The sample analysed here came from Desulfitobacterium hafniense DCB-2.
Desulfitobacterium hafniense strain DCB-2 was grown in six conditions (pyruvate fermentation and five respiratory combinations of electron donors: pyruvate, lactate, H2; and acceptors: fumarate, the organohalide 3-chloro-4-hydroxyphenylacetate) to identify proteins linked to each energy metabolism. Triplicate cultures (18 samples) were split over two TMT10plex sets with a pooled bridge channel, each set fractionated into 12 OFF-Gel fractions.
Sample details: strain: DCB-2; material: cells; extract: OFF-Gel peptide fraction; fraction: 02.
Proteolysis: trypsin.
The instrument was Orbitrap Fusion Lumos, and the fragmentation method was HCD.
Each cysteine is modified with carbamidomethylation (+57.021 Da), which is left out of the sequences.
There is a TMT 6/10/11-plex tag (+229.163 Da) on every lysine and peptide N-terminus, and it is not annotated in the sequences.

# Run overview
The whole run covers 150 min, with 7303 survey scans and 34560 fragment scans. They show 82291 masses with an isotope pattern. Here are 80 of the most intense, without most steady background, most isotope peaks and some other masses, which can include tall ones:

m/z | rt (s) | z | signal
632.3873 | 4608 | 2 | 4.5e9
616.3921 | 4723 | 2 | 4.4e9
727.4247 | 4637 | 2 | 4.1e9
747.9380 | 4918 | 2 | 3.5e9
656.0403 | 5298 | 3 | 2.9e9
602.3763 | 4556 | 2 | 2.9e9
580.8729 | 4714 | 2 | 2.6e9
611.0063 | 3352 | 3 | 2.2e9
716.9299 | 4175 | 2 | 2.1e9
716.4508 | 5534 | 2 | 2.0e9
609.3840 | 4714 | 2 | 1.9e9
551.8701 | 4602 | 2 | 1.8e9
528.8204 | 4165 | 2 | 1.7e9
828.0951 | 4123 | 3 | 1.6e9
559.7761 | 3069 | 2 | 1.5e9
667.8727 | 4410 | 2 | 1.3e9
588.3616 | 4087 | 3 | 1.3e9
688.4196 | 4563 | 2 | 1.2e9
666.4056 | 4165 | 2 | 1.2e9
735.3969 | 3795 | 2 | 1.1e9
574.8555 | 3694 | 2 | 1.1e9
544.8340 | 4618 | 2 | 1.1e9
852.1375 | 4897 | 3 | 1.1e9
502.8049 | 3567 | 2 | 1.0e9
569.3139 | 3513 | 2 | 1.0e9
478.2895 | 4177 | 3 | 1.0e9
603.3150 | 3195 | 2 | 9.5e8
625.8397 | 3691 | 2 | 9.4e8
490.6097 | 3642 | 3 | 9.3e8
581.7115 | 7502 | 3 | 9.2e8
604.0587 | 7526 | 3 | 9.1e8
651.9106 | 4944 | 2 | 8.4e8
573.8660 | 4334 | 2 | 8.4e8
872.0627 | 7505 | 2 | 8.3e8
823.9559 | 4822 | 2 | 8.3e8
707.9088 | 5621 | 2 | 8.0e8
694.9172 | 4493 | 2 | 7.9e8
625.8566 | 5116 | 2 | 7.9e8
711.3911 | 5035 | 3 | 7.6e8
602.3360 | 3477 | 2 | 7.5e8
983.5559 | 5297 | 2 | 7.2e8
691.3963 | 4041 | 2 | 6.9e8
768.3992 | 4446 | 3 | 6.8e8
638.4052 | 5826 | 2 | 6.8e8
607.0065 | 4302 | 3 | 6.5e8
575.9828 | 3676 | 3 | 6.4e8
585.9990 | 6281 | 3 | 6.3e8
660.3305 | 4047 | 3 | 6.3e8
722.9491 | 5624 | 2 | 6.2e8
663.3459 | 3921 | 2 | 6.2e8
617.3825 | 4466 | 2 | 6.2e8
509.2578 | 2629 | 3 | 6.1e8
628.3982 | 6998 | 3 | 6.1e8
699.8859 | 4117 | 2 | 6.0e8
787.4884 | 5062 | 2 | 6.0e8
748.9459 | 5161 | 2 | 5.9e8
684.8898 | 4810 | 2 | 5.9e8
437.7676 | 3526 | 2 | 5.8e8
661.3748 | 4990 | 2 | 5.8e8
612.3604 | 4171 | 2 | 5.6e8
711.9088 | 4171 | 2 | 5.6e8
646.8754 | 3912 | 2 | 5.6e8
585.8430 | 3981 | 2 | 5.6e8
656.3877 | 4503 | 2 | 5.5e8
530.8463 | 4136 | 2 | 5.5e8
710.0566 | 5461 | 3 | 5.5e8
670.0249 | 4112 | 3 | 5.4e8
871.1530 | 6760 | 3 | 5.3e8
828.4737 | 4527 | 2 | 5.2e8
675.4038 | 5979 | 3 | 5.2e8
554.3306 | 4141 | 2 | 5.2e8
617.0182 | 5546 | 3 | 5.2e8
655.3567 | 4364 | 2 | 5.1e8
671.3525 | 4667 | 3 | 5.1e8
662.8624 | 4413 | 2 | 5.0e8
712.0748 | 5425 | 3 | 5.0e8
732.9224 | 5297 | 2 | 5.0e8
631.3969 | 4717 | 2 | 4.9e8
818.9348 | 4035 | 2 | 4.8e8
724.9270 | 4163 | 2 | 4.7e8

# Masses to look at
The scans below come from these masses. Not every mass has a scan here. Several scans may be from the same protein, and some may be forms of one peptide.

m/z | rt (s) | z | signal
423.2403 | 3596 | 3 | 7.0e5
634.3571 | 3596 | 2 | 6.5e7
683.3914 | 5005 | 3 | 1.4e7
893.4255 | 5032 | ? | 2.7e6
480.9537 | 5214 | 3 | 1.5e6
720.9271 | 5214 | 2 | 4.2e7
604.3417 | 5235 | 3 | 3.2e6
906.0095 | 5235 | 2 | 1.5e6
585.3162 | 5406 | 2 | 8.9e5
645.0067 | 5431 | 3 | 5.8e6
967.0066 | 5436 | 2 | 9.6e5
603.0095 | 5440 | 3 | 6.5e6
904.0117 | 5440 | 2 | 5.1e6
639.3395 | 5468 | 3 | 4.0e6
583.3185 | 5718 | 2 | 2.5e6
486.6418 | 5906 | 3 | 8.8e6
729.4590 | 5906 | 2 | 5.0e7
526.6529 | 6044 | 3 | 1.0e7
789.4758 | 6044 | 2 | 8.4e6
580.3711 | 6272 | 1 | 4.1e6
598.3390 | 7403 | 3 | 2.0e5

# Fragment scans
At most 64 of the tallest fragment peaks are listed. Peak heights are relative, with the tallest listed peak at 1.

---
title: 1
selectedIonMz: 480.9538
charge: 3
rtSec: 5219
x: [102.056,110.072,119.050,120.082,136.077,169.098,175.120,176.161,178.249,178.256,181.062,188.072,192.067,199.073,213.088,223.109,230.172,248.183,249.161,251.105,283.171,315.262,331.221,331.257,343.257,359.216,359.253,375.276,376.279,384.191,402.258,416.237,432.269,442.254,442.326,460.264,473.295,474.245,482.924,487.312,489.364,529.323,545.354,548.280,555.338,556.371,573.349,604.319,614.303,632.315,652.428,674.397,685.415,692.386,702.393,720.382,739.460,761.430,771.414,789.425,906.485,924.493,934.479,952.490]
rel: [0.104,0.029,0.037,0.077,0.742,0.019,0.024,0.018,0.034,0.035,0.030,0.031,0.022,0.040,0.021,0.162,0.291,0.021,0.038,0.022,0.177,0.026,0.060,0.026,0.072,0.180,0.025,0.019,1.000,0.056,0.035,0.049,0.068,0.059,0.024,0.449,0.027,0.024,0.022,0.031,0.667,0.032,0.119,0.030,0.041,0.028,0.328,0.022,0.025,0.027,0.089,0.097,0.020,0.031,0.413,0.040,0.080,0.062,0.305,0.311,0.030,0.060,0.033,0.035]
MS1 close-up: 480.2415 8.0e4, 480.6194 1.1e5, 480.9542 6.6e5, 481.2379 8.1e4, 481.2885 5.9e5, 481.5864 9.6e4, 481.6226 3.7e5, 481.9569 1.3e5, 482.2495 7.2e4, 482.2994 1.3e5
Peak labels: 102.056 imm. E; 136.077 imm. Y; 223.109 int. SY-CO; 230.172 intact tag; 251.105 int. SY; 331.221 a1; 359.216 b1; 359.253 y1-NH3; 376.279 y1; 432.269 a2; 442.254 b2-H2O; 460.264 b2; 489.364 y2; 545.354 a3; 555.338 b3-H2O; 573.349 b3; 652.428 y3; 674.397 a4; 702.393 b4; 739.460 y4; 761.430 a5; 771.414 b5-H2O; 789.425 b5; 924.493 a6; 934.479 b6-H2O; 952.490 b6
Rank 1: ETLESYIK - 0.99
Source protein: Ribonuclease Y (rny, Q24W62)

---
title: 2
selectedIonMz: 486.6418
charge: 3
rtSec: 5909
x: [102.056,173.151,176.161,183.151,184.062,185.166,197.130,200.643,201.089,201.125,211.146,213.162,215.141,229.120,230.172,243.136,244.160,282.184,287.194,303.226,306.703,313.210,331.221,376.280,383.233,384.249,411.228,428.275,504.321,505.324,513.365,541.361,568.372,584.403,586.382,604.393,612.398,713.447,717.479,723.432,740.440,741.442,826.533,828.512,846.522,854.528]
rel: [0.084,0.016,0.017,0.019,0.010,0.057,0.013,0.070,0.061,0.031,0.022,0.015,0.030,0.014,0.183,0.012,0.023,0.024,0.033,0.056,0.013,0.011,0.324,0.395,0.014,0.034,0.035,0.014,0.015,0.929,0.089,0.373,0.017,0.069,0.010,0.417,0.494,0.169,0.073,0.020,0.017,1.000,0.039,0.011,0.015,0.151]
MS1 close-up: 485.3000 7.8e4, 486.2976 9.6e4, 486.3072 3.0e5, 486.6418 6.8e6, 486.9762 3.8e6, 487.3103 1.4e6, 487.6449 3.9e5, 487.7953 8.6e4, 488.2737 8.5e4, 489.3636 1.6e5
Peak labels: 102.056 imm. E; 183.151 int. PL-CO; 185.166 int. LV-CO; 201.089 int. AE; 201.125 int. VE-CO; 211.146 int. PL; 213.162 int. LV; 215.141 int. EL-CO; 229.120 int. VE; 230.172 intact tag; 243.136 int. EL; 244.160 y2-H2O++; 282.184 int. PLA; 303.226 a1; 331.221 b1; 376.280 y1; 411.228 int. PLAE; 428.275 b2; 505.324 y2; 513.365 a3; 541.361 b3; 584.403 a4; 586.382 y3-H2O; 604.393 y3; 612.398 b4; 713.447 a5; 717.479 y4; 723.432 b5-H2O; 741.442 b5; 826.533 a6; 828.512 y5-H2O; 846.522 y5; 854.528 b6
Rank 1: TPLAELVEK - 0.99
Source protein: Glycine--tRNA ligase beta subunit (glyS, B8FUJ0)

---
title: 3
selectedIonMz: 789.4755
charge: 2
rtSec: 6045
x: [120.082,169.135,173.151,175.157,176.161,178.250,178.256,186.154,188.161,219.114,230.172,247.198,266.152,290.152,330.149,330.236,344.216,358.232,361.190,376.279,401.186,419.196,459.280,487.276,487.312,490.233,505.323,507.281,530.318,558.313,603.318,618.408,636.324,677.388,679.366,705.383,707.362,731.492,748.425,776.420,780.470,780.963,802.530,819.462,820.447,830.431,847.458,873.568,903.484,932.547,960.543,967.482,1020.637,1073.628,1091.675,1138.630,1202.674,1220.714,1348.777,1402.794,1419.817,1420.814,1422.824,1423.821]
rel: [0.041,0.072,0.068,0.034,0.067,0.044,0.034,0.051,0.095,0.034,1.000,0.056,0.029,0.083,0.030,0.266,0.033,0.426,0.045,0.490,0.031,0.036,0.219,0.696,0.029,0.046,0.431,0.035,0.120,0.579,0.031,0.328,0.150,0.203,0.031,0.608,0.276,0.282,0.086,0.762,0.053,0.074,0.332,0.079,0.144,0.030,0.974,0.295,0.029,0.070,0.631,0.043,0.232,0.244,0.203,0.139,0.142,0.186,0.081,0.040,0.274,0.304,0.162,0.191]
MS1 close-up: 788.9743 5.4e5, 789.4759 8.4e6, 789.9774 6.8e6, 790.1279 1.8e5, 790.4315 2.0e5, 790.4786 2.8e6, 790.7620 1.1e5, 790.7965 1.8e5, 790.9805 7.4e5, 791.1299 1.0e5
Peak labels: 120.082 imm. F; 219.114 int. AF; 230.172 intact tag; 290.152 int. AFA; 330.236 a1; 358.232 b1; 361.190 int. AFAA; 376.279 y1; 419.196 int. EAFA; 459.280 a2; 487.276 b2; 487.312 y2-H2O; 505.323 y2; 530.318 a3; 558.313 b3; 618.408 y3; 677.388 a4; 705.383 b4; 731.492 y4; 748.425 a5; 776.420 b5; 780.470 precursor-H2O++; 780.963 precursor-NH3++; 802.530 y5; 819.462 a6; 830.431 b6-NH3; 847.458 b6; 873.568 y6; 932.547 a7; 960.543 b7; 1020.637 y7; 1073.628 b8; 1091.675 y8; 1202.674 b9; 1220.714 y9
Rank 1: QEAFAALIEK - 0.99
Source protein: Glycine--tRNA ligase beta subunit (glyS, B8FUJ0)

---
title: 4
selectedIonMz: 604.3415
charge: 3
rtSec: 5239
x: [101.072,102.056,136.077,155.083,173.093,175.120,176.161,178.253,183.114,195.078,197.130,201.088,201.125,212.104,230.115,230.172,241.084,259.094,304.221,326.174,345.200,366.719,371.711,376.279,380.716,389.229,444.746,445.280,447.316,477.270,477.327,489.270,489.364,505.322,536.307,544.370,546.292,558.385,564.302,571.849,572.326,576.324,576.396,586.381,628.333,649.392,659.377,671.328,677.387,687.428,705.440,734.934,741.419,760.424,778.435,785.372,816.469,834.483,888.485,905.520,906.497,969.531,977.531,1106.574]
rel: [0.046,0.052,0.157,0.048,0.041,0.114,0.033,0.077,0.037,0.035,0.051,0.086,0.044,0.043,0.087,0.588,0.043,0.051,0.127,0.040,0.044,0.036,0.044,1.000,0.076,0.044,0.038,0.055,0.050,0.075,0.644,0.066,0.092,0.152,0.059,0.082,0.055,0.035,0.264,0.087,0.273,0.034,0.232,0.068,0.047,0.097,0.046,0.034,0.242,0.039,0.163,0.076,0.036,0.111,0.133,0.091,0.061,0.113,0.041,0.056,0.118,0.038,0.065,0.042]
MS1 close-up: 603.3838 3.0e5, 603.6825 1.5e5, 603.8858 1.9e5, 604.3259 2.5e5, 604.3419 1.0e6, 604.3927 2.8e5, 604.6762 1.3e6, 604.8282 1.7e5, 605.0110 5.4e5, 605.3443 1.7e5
Peak labels: 101.072 imm. Q; 102.056 imm. E; 173.093 int. AE-CO; 183.114 int. SL-H2O; 201.088 int. AE; 201.125 int. SL; 212.104 int. TQ-H2O; 230.115 int. TQ; 230.172 intact tag; 241.084 int. EE-H2O; 259.094 int. EE; 376.279 y1; 444.746 y6-NH3++; 477.270 b2; 477.327 y2; 536.307 a3; 546.292 b3-H2O; 558.385 y3-H2O; 564.302 b3; 576.396 y3; 649.392 a4; 659.377 b4-H2O; 677.387 b4; 687.428 y4-H2O; 705.440 y4; 760.424 b5-H2O; 778.435 b5; 816.469 y5-H2O; 834.483 y5; 888.485 b6-H2O; 905.520 y6; 906.497 b6; 977.531 b7; 1106.574 b8
Rank 1: GW(kyn)SLTQAEEVTK - 0.90
Source protein: Transcriptional regulator, XRE family (Dhaf_3128, B8G090)

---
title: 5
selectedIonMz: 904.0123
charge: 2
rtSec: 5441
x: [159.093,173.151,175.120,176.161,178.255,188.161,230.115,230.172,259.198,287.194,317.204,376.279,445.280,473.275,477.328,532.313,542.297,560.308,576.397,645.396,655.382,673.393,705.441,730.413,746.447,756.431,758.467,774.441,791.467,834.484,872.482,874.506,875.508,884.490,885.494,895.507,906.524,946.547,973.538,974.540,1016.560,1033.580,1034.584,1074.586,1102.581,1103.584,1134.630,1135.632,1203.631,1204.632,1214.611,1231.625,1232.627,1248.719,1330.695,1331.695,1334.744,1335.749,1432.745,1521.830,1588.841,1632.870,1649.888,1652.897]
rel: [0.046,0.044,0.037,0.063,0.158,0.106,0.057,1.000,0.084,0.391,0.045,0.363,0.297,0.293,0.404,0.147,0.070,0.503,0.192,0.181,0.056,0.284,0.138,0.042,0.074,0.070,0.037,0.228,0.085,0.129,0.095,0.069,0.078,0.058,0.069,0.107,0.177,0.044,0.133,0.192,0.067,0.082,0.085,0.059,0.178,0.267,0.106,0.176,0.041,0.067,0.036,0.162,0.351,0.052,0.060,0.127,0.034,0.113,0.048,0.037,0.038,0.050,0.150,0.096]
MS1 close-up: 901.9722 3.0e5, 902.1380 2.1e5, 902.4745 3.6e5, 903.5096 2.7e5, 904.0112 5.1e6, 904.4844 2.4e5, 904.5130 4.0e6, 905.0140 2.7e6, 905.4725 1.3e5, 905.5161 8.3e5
Relative to scan 4, the neutral mass is about 3.99 Da lighter. The peaks in common include that scan's y1, y2, y3, y4 and y5. Moved by the same mass: that scan's b2 to 473.275, b3 to 560.308, b4 to 673.393, b5 to 774.441, b7 to 973.538.
Peak labels: 159.093 imm. W; 230.115 int. TQ; 230.172 intact tag; 259.198 a1; 287.194 b1; 376.279 y1; 445.280 a2; 473.275 b2; 477.328 y2; 532.313 a3; 542.297 b3-H2O; 560.308 b3; 576.397 y3; 645.396 a4; 655.382 b4-H2O; 673.393 b4; 705.441 y4; 746.447 a5; 756.431 b5-H2O; 774.441 b5; 834.484 y5; 884.490 b6-H2O; 973.538 b7; 1016.560 y7-NH3; 1033.580 y7; 1034.584 y7 iso1; 1074.586 a8; 1102.581 b8; 1134.630 y8; 1203.631 a9; 1231.625 b9; 1330.695 b10; 1334.744 y10
Rank 1: GWSLTQAEEVTK - 0.99
Source protein: Transcriptional regulator, XRE family (Dhaf_3128, B8G090)

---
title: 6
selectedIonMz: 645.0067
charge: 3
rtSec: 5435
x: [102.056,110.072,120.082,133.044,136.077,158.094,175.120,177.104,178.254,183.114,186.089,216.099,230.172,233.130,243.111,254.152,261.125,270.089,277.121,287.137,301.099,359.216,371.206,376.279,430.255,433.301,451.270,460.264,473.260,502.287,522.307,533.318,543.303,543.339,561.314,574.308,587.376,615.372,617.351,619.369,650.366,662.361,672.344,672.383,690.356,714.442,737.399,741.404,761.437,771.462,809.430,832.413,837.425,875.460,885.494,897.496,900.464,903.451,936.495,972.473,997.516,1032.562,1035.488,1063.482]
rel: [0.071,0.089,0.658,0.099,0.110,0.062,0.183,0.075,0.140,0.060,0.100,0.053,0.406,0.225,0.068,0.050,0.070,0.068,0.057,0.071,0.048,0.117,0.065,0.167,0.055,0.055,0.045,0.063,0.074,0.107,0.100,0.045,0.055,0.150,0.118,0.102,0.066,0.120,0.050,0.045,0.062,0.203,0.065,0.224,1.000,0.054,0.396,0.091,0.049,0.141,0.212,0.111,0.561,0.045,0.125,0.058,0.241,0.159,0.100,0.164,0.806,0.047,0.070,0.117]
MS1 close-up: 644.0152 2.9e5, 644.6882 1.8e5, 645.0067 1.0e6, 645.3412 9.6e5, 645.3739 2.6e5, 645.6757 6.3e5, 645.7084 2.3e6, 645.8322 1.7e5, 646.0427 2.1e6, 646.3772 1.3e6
Peak labels: 102.056 imm. E; 120.082 imm. F; 136.077 imm. Y; 158.094 y1-NH3; 175.120 y1; 216.099 int. SQ; 230.172 intact tag; 233.130 int. PY-CO; 261.125 int. PY; 277.121 int. EF; 287.137 int. SQA; 359.216 b1; 451.270 y3; 460.264 b2; 522.307 y4; 533.318 a3; 543.303 b3-H2O; 561.314 b3; 650.366 y5; 662.361 a4; 672.344 b4-H2O; 690.356 b4; 737.399 y6; 809.430 a5; 837.425 b5; 900.464 y7; 936.495 b6; 997.516 y8
Rank 1: ETTEFVPYSQAYIR - 0.99
Source protein: Glycine--tRNA ligase beta subunit (glyS, B8FUJ0)

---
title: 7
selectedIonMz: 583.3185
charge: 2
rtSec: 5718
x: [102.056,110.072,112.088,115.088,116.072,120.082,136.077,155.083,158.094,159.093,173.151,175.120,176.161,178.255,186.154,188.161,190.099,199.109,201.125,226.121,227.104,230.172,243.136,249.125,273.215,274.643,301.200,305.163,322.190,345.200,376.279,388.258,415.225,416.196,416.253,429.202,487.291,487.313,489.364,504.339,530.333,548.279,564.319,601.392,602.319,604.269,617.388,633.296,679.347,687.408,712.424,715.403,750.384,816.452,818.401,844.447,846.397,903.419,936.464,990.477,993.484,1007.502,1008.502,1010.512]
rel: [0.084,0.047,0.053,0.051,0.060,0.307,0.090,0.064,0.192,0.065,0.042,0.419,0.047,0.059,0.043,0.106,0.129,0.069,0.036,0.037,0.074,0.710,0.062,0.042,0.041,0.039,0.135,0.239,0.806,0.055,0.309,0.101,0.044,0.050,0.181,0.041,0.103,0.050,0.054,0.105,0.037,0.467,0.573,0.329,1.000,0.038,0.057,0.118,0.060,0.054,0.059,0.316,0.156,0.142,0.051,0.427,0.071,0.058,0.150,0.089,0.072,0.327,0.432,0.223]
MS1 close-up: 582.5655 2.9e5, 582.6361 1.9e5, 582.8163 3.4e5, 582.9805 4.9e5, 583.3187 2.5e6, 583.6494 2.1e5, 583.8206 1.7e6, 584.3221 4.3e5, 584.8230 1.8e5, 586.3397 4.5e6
Peak labels: 102.056 imm. E; 112.088 imm. R-NH3; 120.082 imm. F; 158.094 y1-NH3; 159.093 imm. W; 175.120 y1; 230.172 intact tag; 243.136 int. LE; 305.163 y2-NH3; 322.190 y2; 388.258 a1; 416.253 b1; 429.202 int. ADLE; 487.291 b2; 564.319 y4; 602.319 b3; 679.347 y5; 687.408 a4; 715.403 b4; 750.384 y6; 816.452 a5; 844.447 b5
Rank 1: WADLEFR - 0.99
Source protein: Glycine--tRNA ligase beta subunit (glyS, B8FUJ0)

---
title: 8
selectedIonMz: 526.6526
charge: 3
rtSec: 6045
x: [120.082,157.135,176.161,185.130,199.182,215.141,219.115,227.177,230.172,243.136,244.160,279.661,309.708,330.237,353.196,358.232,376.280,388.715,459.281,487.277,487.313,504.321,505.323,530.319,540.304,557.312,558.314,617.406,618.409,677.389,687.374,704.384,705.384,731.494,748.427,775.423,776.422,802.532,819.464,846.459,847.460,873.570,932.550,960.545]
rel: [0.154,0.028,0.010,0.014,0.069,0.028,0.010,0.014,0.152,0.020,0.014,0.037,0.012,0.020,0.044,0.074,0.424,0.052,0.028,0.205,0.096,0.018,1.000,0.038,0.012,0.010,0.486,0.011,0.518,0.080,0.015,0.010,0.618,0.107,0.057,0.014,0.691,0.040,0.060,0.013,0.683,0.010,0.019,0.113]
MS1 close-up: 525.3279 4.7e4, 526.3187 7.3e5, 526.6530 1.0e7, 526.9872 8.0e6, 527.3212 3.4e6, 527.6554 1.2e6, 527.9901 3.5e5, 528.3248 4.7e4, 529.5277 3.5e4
Same neutral mass as scan 3, in a different charge state and at about the same time. The peaks in common include that scan's b6, b7, y1, y2, y3, y4, y5 and y6.
Peak labels: 120.082 imm. F; 157.135 int. AL-CO; 185.130 int. AL; 199.182 int. LI-CO; 215.141 int. IE-CO; 219.115 int. AF; 227.177 int. LI; 230.172 intact tag; 243.136 int. IE; 244.160 y2-H2O++; 309.708 y3++; 330.237 a1; 358.232 b1; 376.280 y1; 459.281 a2; 487.277 b2; 487.313 y2-H2O; 505.323 y2; 530.319 a3; 540.304 b3-H2O; 558.314 b3; 618.409 y3; 677.389 a4; 687.374 b4-H2O; 705.384 b4; 731.494 y4; 748.427 a5; 776.422 b5; 802.532 y5; 819.464 a6; 847.460 b6; 873.570 y6; 932.550 a7; 960.545 b7
Rank 1: QEAFAALIEK - 0.99
Source protein: Glycine--tRNA ligase beta subunit (glyS, B8FUJ0)

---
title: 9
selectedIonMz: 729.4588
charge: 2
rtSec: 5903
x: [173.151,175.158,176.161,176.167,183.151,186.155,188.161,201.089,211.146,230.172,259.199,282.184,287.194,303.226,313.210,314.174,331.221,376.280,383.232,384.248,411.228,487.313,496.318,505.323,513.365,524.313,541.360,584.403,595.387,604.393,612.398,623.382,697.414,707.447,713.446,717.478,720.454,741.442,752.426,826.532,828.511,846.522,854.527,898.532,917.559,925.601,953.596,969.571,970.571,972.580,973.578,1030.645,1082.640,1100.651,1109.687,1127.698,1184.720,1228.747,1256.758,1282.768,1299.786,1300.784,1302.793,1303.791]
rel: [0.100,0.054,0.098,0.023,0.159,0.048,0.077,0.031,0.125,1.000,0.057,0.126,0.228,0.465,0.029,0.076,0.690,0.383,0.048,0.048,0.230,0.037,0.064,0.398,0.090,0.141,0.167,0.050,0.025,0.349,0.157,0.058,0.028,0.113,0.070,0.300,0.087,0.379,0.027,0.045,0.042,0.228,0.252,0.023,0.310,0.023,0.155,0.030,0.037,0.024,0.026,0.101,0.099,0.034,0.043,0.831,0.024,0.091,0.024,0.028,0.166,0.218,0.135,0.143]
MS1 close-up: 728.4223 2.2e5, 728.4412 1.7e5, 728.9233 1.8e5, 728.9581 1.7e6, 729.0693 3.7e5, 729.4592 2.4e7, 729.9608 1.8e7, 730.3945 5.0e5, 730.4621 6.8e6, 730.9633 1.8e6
Same neutral mass as scan 2, in a different charge state and at about the same time. Recurring here: scan 2's b4, b5, b6, y1, y2, y3, y4 and y5.
Peak labels: 183.151 int. PL-CO; 201.089 int. AE; 211.146 int. PL; 230.172 intact tag; 282.184 int. PLA; 303.226 a1; 314.174 int. LAE; 331.221 b1; 376.280 y1; 411.228 int. PLAE; 487.313 y2-H2O; 505.323 y2; 513.365 a3; 524.313 int. PLAEL; 541.360 b3; 584.403 a4; 604.393 y3; 612.398 b4; 623.382 int. PLAELV; 713.446 a5; 717.478 y4; 720.454 precursor-H2O++; 741.442 b5; 826.532 a6; 828.511 y5-H2O; 846.522 y5; 854.527 b6; 917.559 y6; 925.601 a7; 953.596 b7; 1030.645 y7; 1082.640 b8; 1109.687 y8-H2O; 1127.698 y8
Rank 1: TPLAELVEK - 0.99
Source protein: Glycine--tRNA ligase beta subunit (glyS, B8FUJ0)

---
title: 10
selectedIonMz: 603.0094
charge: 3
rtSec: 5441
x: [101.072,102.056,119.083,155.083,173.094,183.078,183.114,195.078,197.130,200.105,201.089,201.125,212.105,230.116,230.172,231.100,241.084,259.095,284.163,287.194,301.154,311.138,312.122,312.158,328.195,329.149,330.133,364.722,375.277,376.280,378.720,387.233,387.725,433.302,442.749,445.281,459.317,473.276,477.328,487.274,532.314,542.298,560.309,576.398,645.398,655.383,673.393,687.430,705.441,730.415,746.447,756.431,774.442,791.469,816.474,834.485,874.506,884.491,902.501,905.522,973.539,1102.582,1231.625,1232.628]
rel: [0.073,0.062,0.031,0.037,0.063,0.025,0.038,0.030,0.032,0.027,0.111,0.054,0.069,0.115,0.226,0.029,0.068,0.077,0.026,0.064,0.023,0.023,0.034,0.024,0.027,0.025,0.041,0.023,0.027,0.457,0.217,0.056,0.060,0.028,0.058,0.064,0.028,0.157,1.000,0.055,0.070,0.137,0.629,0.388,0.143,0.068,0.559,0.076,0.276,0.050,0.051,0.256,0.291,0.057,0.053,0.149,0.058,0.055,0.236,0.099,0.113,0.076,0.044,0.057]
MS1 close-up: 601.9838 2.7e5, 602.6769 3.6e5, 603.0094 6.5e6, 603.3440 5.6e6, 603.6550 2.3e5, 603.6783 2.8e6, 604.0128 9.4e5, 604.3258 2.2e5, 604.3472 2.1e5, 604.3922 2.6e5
Same neutral mass as scan 5, at another charge and at about the same time. The peaks in common include that scan's b7, b8, b9, y1, y2, y3, y4 and y5.
Peak labels: 101.072 imm. Q; 102.056 imm. E; 173.094 int. AE-CO; 183.078 int. AE-H2O; 183.114 int. SL-H2O; 200.105 int. QA; 201.089 int. AE; 201.125 int. SL; 212.105 int. TQ-H2O; 230.116 int. TQ; 230.172 intact tag; 231.100 int. EE-CO; 241.084 int. EE-H2O; 259.095 int. EE; 287.194 b1; 301.154 int. TQA; 311.138 int. QAE-H2O; 312.122 int. AEE-H2O; 329.149 int. QAE; 330.133 int. AEE; 376.280 y1; 445.281 a2; 459.317 y2-H2O; 473.276 b2; 477.328 y2; 532.314 a3; 542.298 b3-H2O; 560.309 b3; 576.398 y3; 645.398 a4; 655.383 b4-H2O; 673.393 b4; 687.430 y4-H2O; 705.441 y4; 746.447 a5; 756.431 b5-H2O; 774.442 b5; 816.474 y5-H2O; 834.485 y5; 874.506 a6; 884.491 b6-H2O; 902.501 b6; 905.522 y6; 973.539 b7; 1102.582 b8; 1231.625 b9; 1232.628 b9 iso1
Rank 1: GWSLTQAEEVTK - 0.99
Source protein: Transcriptional regulator, XRE family (Dhaf_3128, B8G090)

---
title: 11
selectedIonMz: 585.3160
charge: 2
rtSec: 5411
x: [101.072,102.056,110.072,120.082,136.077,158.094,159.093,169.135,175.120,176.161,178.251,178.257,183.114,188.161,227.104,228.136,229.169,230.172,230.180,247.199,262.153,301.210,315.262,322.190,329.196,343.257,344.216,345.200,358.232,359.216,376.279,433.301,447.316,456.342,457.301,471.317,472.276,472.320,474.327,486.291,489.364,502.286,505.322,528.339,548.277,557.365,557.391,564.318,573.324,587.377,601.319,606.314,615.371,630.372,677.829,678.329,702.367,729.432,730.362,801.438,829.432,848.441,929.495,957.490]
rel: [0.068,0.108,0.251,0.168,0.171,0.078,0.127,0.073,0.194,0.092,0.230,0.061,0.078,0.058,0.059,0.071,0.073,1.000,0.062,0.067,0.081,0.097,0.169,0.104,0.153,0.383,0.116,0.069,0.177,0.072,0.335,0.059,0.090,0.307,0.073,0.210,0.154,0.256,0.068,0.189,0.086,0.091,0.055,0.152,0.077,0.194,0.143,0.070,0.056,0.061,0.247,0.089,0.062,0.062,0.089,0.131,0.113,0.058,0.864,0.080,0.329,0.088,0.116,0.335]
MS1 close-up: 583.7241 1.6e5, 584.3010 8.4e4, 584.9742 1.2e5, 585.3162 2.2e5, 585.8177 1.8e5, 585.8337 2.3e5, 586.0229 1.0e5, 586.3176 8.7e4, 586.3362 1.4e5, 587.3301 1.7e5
Peak labels: 102.056 imm. E; 120.082 imm. F; 158.094 y1-NH3; 159.093 imm. W; 175.120 y1; 230.172 intact tag; 322.190 y2; 564.318 y4; 606.314 b3; 848.441 b5
Rank 1: W(kyn)ADLEFR - 0.30; alternatively something unlisted - 0.70
Source protein: Glycine--tRNA ligase beta subunit (glyS, B8FUJ0), if the peptide is right

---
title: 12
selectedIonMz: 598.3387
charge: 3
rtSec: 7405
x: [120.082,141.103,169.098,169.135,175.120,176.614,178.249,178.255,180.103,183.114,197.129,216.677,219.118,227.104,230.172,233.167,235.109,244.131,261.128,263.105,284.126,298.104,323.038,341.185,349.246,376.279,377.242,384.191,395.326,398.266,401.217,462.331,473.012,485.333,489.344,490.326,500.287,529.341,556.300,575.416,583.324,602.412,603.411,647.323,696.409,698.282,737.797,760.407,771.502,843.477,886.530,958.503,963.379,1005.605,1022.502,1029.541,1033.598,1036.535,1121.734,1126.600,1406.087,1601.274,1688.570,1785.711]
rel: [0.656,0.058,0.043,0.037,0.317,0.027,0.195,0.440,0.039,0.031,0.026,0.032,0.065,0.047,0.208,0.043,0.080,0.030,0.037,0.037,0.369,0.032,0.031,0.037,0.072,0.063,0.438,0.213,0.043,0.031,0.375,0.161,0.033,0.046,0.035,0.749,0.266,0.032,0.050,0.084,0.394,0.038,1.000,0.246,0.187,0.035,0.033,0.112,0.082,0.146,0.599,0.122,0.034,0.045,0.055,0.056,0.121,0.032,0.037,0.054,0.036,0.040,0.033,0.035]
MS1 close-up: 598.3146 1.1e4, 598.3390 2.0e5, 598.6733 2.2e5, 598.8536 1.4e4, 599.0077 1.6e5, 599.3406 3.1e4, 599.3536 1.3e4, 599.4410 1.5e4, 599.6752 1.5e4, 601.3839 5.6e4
Peak labels: 120.082 imm. F; 141.103 int. PA-CO; 169.098 int. PA; 169.135 int. VP-CO; 175.120 y1; 197.129 int. VP; 227.104 int. PE; 230.172 intact tag; 235.109 int. DF-CO; 261.128 int. LM(ox); 263.105 int. DF; 284.126 int. PAD; 349.246 a1; 377.242 b1; 384.191 y3-NH3; 401.217 y3; 462.331 a2; 490.326 b2; 500.287 y4; 575.416 a3; 583.324 y5-CH4SO; 603.411 b3; 647.323 y5; 696.409 y6-CH4SO; 760.407 y6; 771.502 b5; 843.477 y7-CH4SO; 886.530 b6; 958.503 y8-CH4SO; 1005.605 a7; 1022.502 y8; 1029.541 y9-CH4SO; 1033.598 b7; 1126.600 y10-CH4SO
Rank 1: FILPADFLM(ox)VPER - 0.99
Source protein: Phage protein (Dhaf_1419, B8FNV0)

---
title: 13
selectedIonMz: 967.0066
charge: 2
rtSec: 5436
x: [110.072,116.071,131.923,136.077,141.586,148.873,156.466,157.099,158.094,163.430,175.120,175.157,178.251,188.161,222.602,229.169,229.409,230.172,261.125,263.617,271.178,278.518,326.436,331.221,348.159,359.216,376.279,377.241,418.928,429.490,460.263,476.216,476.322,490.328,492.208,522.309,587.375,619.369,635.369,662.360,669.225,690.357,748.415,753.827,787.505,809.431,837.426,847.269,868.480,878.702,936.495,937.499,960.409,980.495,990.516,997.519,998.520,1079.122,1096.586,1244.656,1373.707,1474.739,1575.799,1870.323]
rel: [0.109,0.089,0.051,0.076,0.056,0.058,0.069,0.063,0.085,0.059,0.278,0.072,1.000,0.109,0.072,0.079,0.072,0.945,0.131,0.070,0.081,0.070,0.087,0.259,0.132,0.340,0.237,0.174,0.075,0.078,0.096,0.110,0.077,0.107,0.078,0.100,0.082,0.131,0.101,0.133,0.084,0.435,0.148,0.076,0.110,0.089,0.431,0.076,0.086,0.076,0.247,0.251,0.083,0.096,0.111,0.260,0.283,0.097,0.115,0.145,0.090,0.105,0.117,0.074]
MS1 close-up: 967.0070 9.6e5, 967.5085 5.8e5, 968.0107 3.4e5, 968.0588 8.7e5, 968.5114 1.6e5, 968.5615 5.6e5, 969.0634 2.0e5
Same neutral mass as scan 6, in a different charge state and at about the same time. Shared peaks include that scan's b1, b2, b4, b5, b6, y1, y4 and y8.
Peak labels: 136.077 imm. Y; 158.094 y1-NH3; 175.120 y1; 230.172 intact tag; 271.178 y2-NH3; 331.221 a1; 348.159 int. PYS; 359.216 b1; 460.263 b2; 476.216 int. PYSQ; 522.309 y4; 662.360 a4; 690.357 b4; 809.431 a5; 837.426 b5; 936.495 b6; 937.499 b6 iso1; 980.495 y8-NH3; 997.519 y8; 998.520 y8 iso1; 1096.586 y9
Rank 1: ETTEFVPYSQAYIR - 0.99
Source protein: Glycine--tRNA ligase beta subunit (glyS, B8FUJ0)

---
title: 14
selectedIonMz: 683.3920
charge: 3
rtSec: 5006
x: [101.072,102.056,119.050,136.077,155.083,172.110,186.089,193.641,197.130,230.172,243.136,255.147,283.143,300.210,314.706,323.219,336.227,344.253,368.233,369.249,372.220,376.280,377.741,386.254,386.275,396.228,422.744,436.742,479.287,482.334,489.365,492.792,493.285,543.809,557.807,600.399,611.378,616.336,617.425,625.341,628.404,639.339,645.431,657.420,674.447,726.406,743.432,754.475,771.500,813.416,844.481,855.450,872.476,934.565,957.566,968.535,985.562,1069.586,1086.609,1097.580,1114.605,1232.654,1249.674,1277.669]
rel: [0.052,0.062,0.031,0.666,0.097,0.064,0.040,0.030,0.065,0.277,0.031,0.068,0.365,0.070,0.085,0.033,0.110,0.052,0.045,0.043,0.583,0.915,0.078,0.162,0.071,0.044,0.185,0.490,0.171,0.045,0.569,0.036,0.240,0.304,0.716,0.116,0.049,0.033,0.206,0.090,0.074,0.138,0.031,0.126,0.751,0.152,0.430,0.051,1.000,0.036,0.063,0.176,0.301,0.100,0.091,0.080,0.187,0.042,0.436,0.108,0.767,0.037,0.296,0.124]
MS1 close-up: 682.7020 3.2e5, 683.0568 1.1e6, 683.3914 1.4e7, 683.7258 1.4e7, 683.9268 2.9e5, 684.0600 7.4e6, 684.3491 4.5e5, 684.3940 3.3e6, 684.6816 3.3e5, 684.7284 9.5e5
Peak labels: 101.072 imm. Q; 102.056 imm. E; 136.077 imm. Y; 155.083 int. PG; 186.089 int. GQ; 193.641 b1++; 230.172 intact tag; 243.136 int. IE; 283.143 int. PGQ; 314.706 b3++; 372.220 b4++; 376.280 y1; 377.741 y5-NH3++; 386.254 y5++; 386.275 b1; 396.228 int. PGQI; 436.742 b5++; 482.334 b2-NH3; 489.365 y2; 493.285 b6++; 557.807 b7++; 611.378 b3-NH3; 617.425 y3; 628.404 b3; 639.339 b8++; 657.420 y4-NH3; 674.447 y4; 726.406 b4-NH3; 743.432 b4; 754.475 y5-NH3; 771.500 y5; 844.481 a5; 855.450 b5-NH3; 872.476 b5; 934.565 y6; 957.566 a6; 968.535 b6-NH3; 985.562 b6; 1086.609 a7; 1097.580 b7-NH3; 1114.605 b7; 1249.674 a8; 1277.669 b8
Rank 1: RIEDELEYPGQIK - 0.99
Source protein: Ribonuclease Y (rny, Q24W62)

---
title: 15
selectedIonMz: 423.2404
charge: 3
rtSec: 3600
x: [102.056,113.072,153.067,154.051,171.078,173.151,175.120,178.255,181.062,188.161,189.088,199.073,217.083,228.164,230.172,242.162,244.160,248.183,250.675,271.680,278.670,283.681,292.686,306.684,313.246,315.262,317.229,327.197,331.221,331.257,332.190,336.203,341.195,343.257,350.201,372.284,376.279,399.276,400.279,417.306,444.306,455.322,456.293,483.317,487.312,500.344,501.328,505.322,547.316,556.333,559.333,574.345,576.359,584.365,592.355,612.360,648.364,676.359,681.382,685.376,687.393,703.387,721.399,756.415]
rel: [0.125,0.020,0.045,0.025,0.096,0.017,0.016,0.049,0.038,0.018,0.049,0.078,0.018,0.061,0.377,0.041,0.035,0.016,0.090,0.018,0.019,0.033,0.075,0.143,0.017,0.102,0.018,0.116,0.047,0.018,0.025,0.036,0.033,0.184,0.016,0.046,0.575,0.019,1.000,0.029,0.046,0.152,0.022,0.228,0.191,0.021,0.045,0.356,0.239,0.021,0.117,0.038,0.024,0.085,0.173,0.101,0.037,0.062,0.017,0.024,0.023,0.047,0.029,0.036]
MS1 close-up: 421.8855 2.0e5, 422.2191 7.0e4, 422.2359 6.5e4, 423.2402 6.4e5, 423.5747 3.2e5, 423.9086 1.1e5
Peak labels: 102.056 imm. E; 189.088 int. ES-CO; 199.073 int. ES-H2O; 217.083 int. ES; 230.172 intact tag; 244.160 y2-H2O++; 315.262 a1; 343.257 b1; 372.284 a2; 376.279 y1; 400.279 b2; 483.317 b3-CH4SO; 487.312 y2-H2O; 505.322 y2; 547.316 b3; 574.345 y3-H2O; 592.355 y3; 612.360 b4-CH4SO; 648.364 a4; 676.359 b4; 703.387 y4-H2O; 721.399 y4
Rank 1: LGM(ox)ESEK - 0.99
Source protein: Glycine--tRNA ligase beta subunit (glyS, B8FUJ0)

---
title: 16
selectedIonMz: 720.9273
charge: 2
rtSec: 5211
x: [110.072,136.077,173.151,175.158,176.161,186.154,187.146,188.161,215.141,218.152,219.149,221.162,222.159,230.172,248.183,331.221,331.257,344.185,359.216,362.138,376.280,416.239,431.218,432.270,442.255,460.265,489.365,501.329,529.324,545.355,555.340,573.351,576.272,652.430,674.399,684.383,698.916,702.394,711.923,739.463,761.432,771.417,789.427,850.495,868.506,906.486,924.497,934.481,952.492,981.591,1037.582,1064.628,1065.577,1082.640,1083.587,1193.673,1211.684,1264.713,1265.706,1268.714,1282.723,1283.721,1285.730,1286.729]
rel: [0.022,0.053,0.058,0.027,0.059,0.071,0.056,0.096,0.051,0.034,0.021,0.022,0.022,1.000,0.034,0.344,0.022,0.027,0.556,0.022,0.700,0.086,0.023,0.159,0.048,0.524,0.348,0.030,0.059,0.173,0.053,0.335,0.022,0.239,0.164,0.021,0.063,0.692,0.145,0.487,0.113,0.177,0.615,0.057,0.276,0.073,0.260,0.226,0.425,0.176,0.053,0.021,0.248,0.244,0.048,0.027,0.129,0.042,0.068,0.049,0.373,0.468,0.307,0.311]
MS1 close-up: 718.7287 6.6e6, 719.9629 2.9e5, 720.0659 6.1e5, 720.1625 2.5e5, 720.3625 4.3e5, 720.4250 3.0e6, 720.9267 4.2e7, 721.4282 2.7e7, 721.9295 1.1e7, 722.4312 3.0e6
Same neutral mass as scan 1, in a different charge state and at about the same time. The peaks in common include scan 1's b3, b4, b5, b6, y1, y2, y3 and y4.
Peak labels: 136.077 imm. Y; 187.146 int. TL-CO; 215.141 int. TL; 230.172 intact tag; 331.221 a1; 344.185 int. TLE; 359.216 b1; 376.280 y1; 431.218 int. TLES; 432.270 a2; 442.255 b2-H2O; 460.265 b2; 489.365 y2; 545.355 a3; 555.340 b3-H2O; 573.351 b3; 652.430 y3; 674.399 a4; 684.383 b4-H2O; 702.394 b4; 711.923 precursor-H2O++; 739.463 y4; 761.432 a5; 771.417 b5-H2O; 789.427 b5; 850.495 y5-H2O; 868.506 y5; 924.497 a6; 934.481 b6-H2O; 952.492 b6; 981.591 y6; 1037.582 a7; 1064.628 y7-H2O; 1065.577 b7; 1082.640 y7
Rank 1: ETLESYIK - 0.99
Source protein: Ribonuclease Y (rny, Q24W62)

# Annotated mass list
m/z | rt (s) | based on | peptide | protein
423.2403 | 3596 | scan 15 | LGM(ox)ESEK | glyS
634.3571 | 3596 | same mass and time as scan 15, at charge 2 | LGM(ox)ESEK | glyS
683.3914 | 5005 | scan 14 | RIEDELEYPGQIK | rny
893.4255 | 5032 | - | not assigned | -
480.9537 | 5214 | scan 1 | ETLESYIK | rny
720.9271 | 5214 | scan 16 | ETLESYIK | rny
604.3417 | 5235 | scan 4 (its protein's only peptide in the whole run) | GW(kyn)SLTQAEEVTK | Transcriptional regulator, XRE family (B8G090) (rests on one peptide)
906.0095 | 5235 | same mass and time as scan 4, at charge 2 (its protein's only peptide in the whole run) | GW(kyn)SLTQAEEVTK | Transcriptional regulator, XRE family (B8G090) (rests on one peptide)
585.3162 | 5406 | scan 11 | W(kyn)ADLEFR (only a guess) | glyS, if the peptide is right
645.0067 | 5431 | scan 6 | ETTEFVPYSQAYIR | glyS
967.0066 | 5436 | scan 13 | ETTEFVPYSQAYIR | glyS
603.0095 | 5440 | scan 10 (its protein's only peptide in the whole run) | GWSLTQAEEVTK | Transcriptional regulator, XRE family (B8G090) (rests on one peptide)
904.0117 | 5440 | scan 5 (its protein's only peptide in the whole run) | GWSLTQAEEVTK | Transcriptional regulator, XRE family (B8G090) (rests on one peptide)
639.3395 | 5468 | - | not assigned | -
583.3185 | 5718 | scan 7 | WADLEFR | glyS
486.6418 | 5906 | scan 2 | TPLAELVEK | glyS
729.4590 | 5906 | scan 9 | TPLAELVEK | glyS
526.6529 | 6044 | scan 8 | QEAFAALIEK | glyS
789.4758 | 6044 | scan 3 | QEAFAALIEK | glyS
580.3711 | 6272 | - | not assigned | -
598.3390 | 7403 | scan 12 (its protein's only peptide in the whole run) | FILPADFLM(ox)VPER | Phage protein (B8FNV0) (rests on one peptide)

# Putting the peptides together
- Scans 1, 14 and 16: 2 peptides of Ribonuclease Y (rny, Q24W62). These scans cover residues 440-447 and 498-510 of its 524 residues.
- Scans 2, 3, 6, 7, 8, 9, 13 and 15: 5 peptides of Glycine--tRNA ligase beta subunit (glyS, B8FUJ0). These scans cover residues 149-155, 337-345, 376-382, 576-589 and 623-632 of its 690 residues. Scan 11 may belong here too.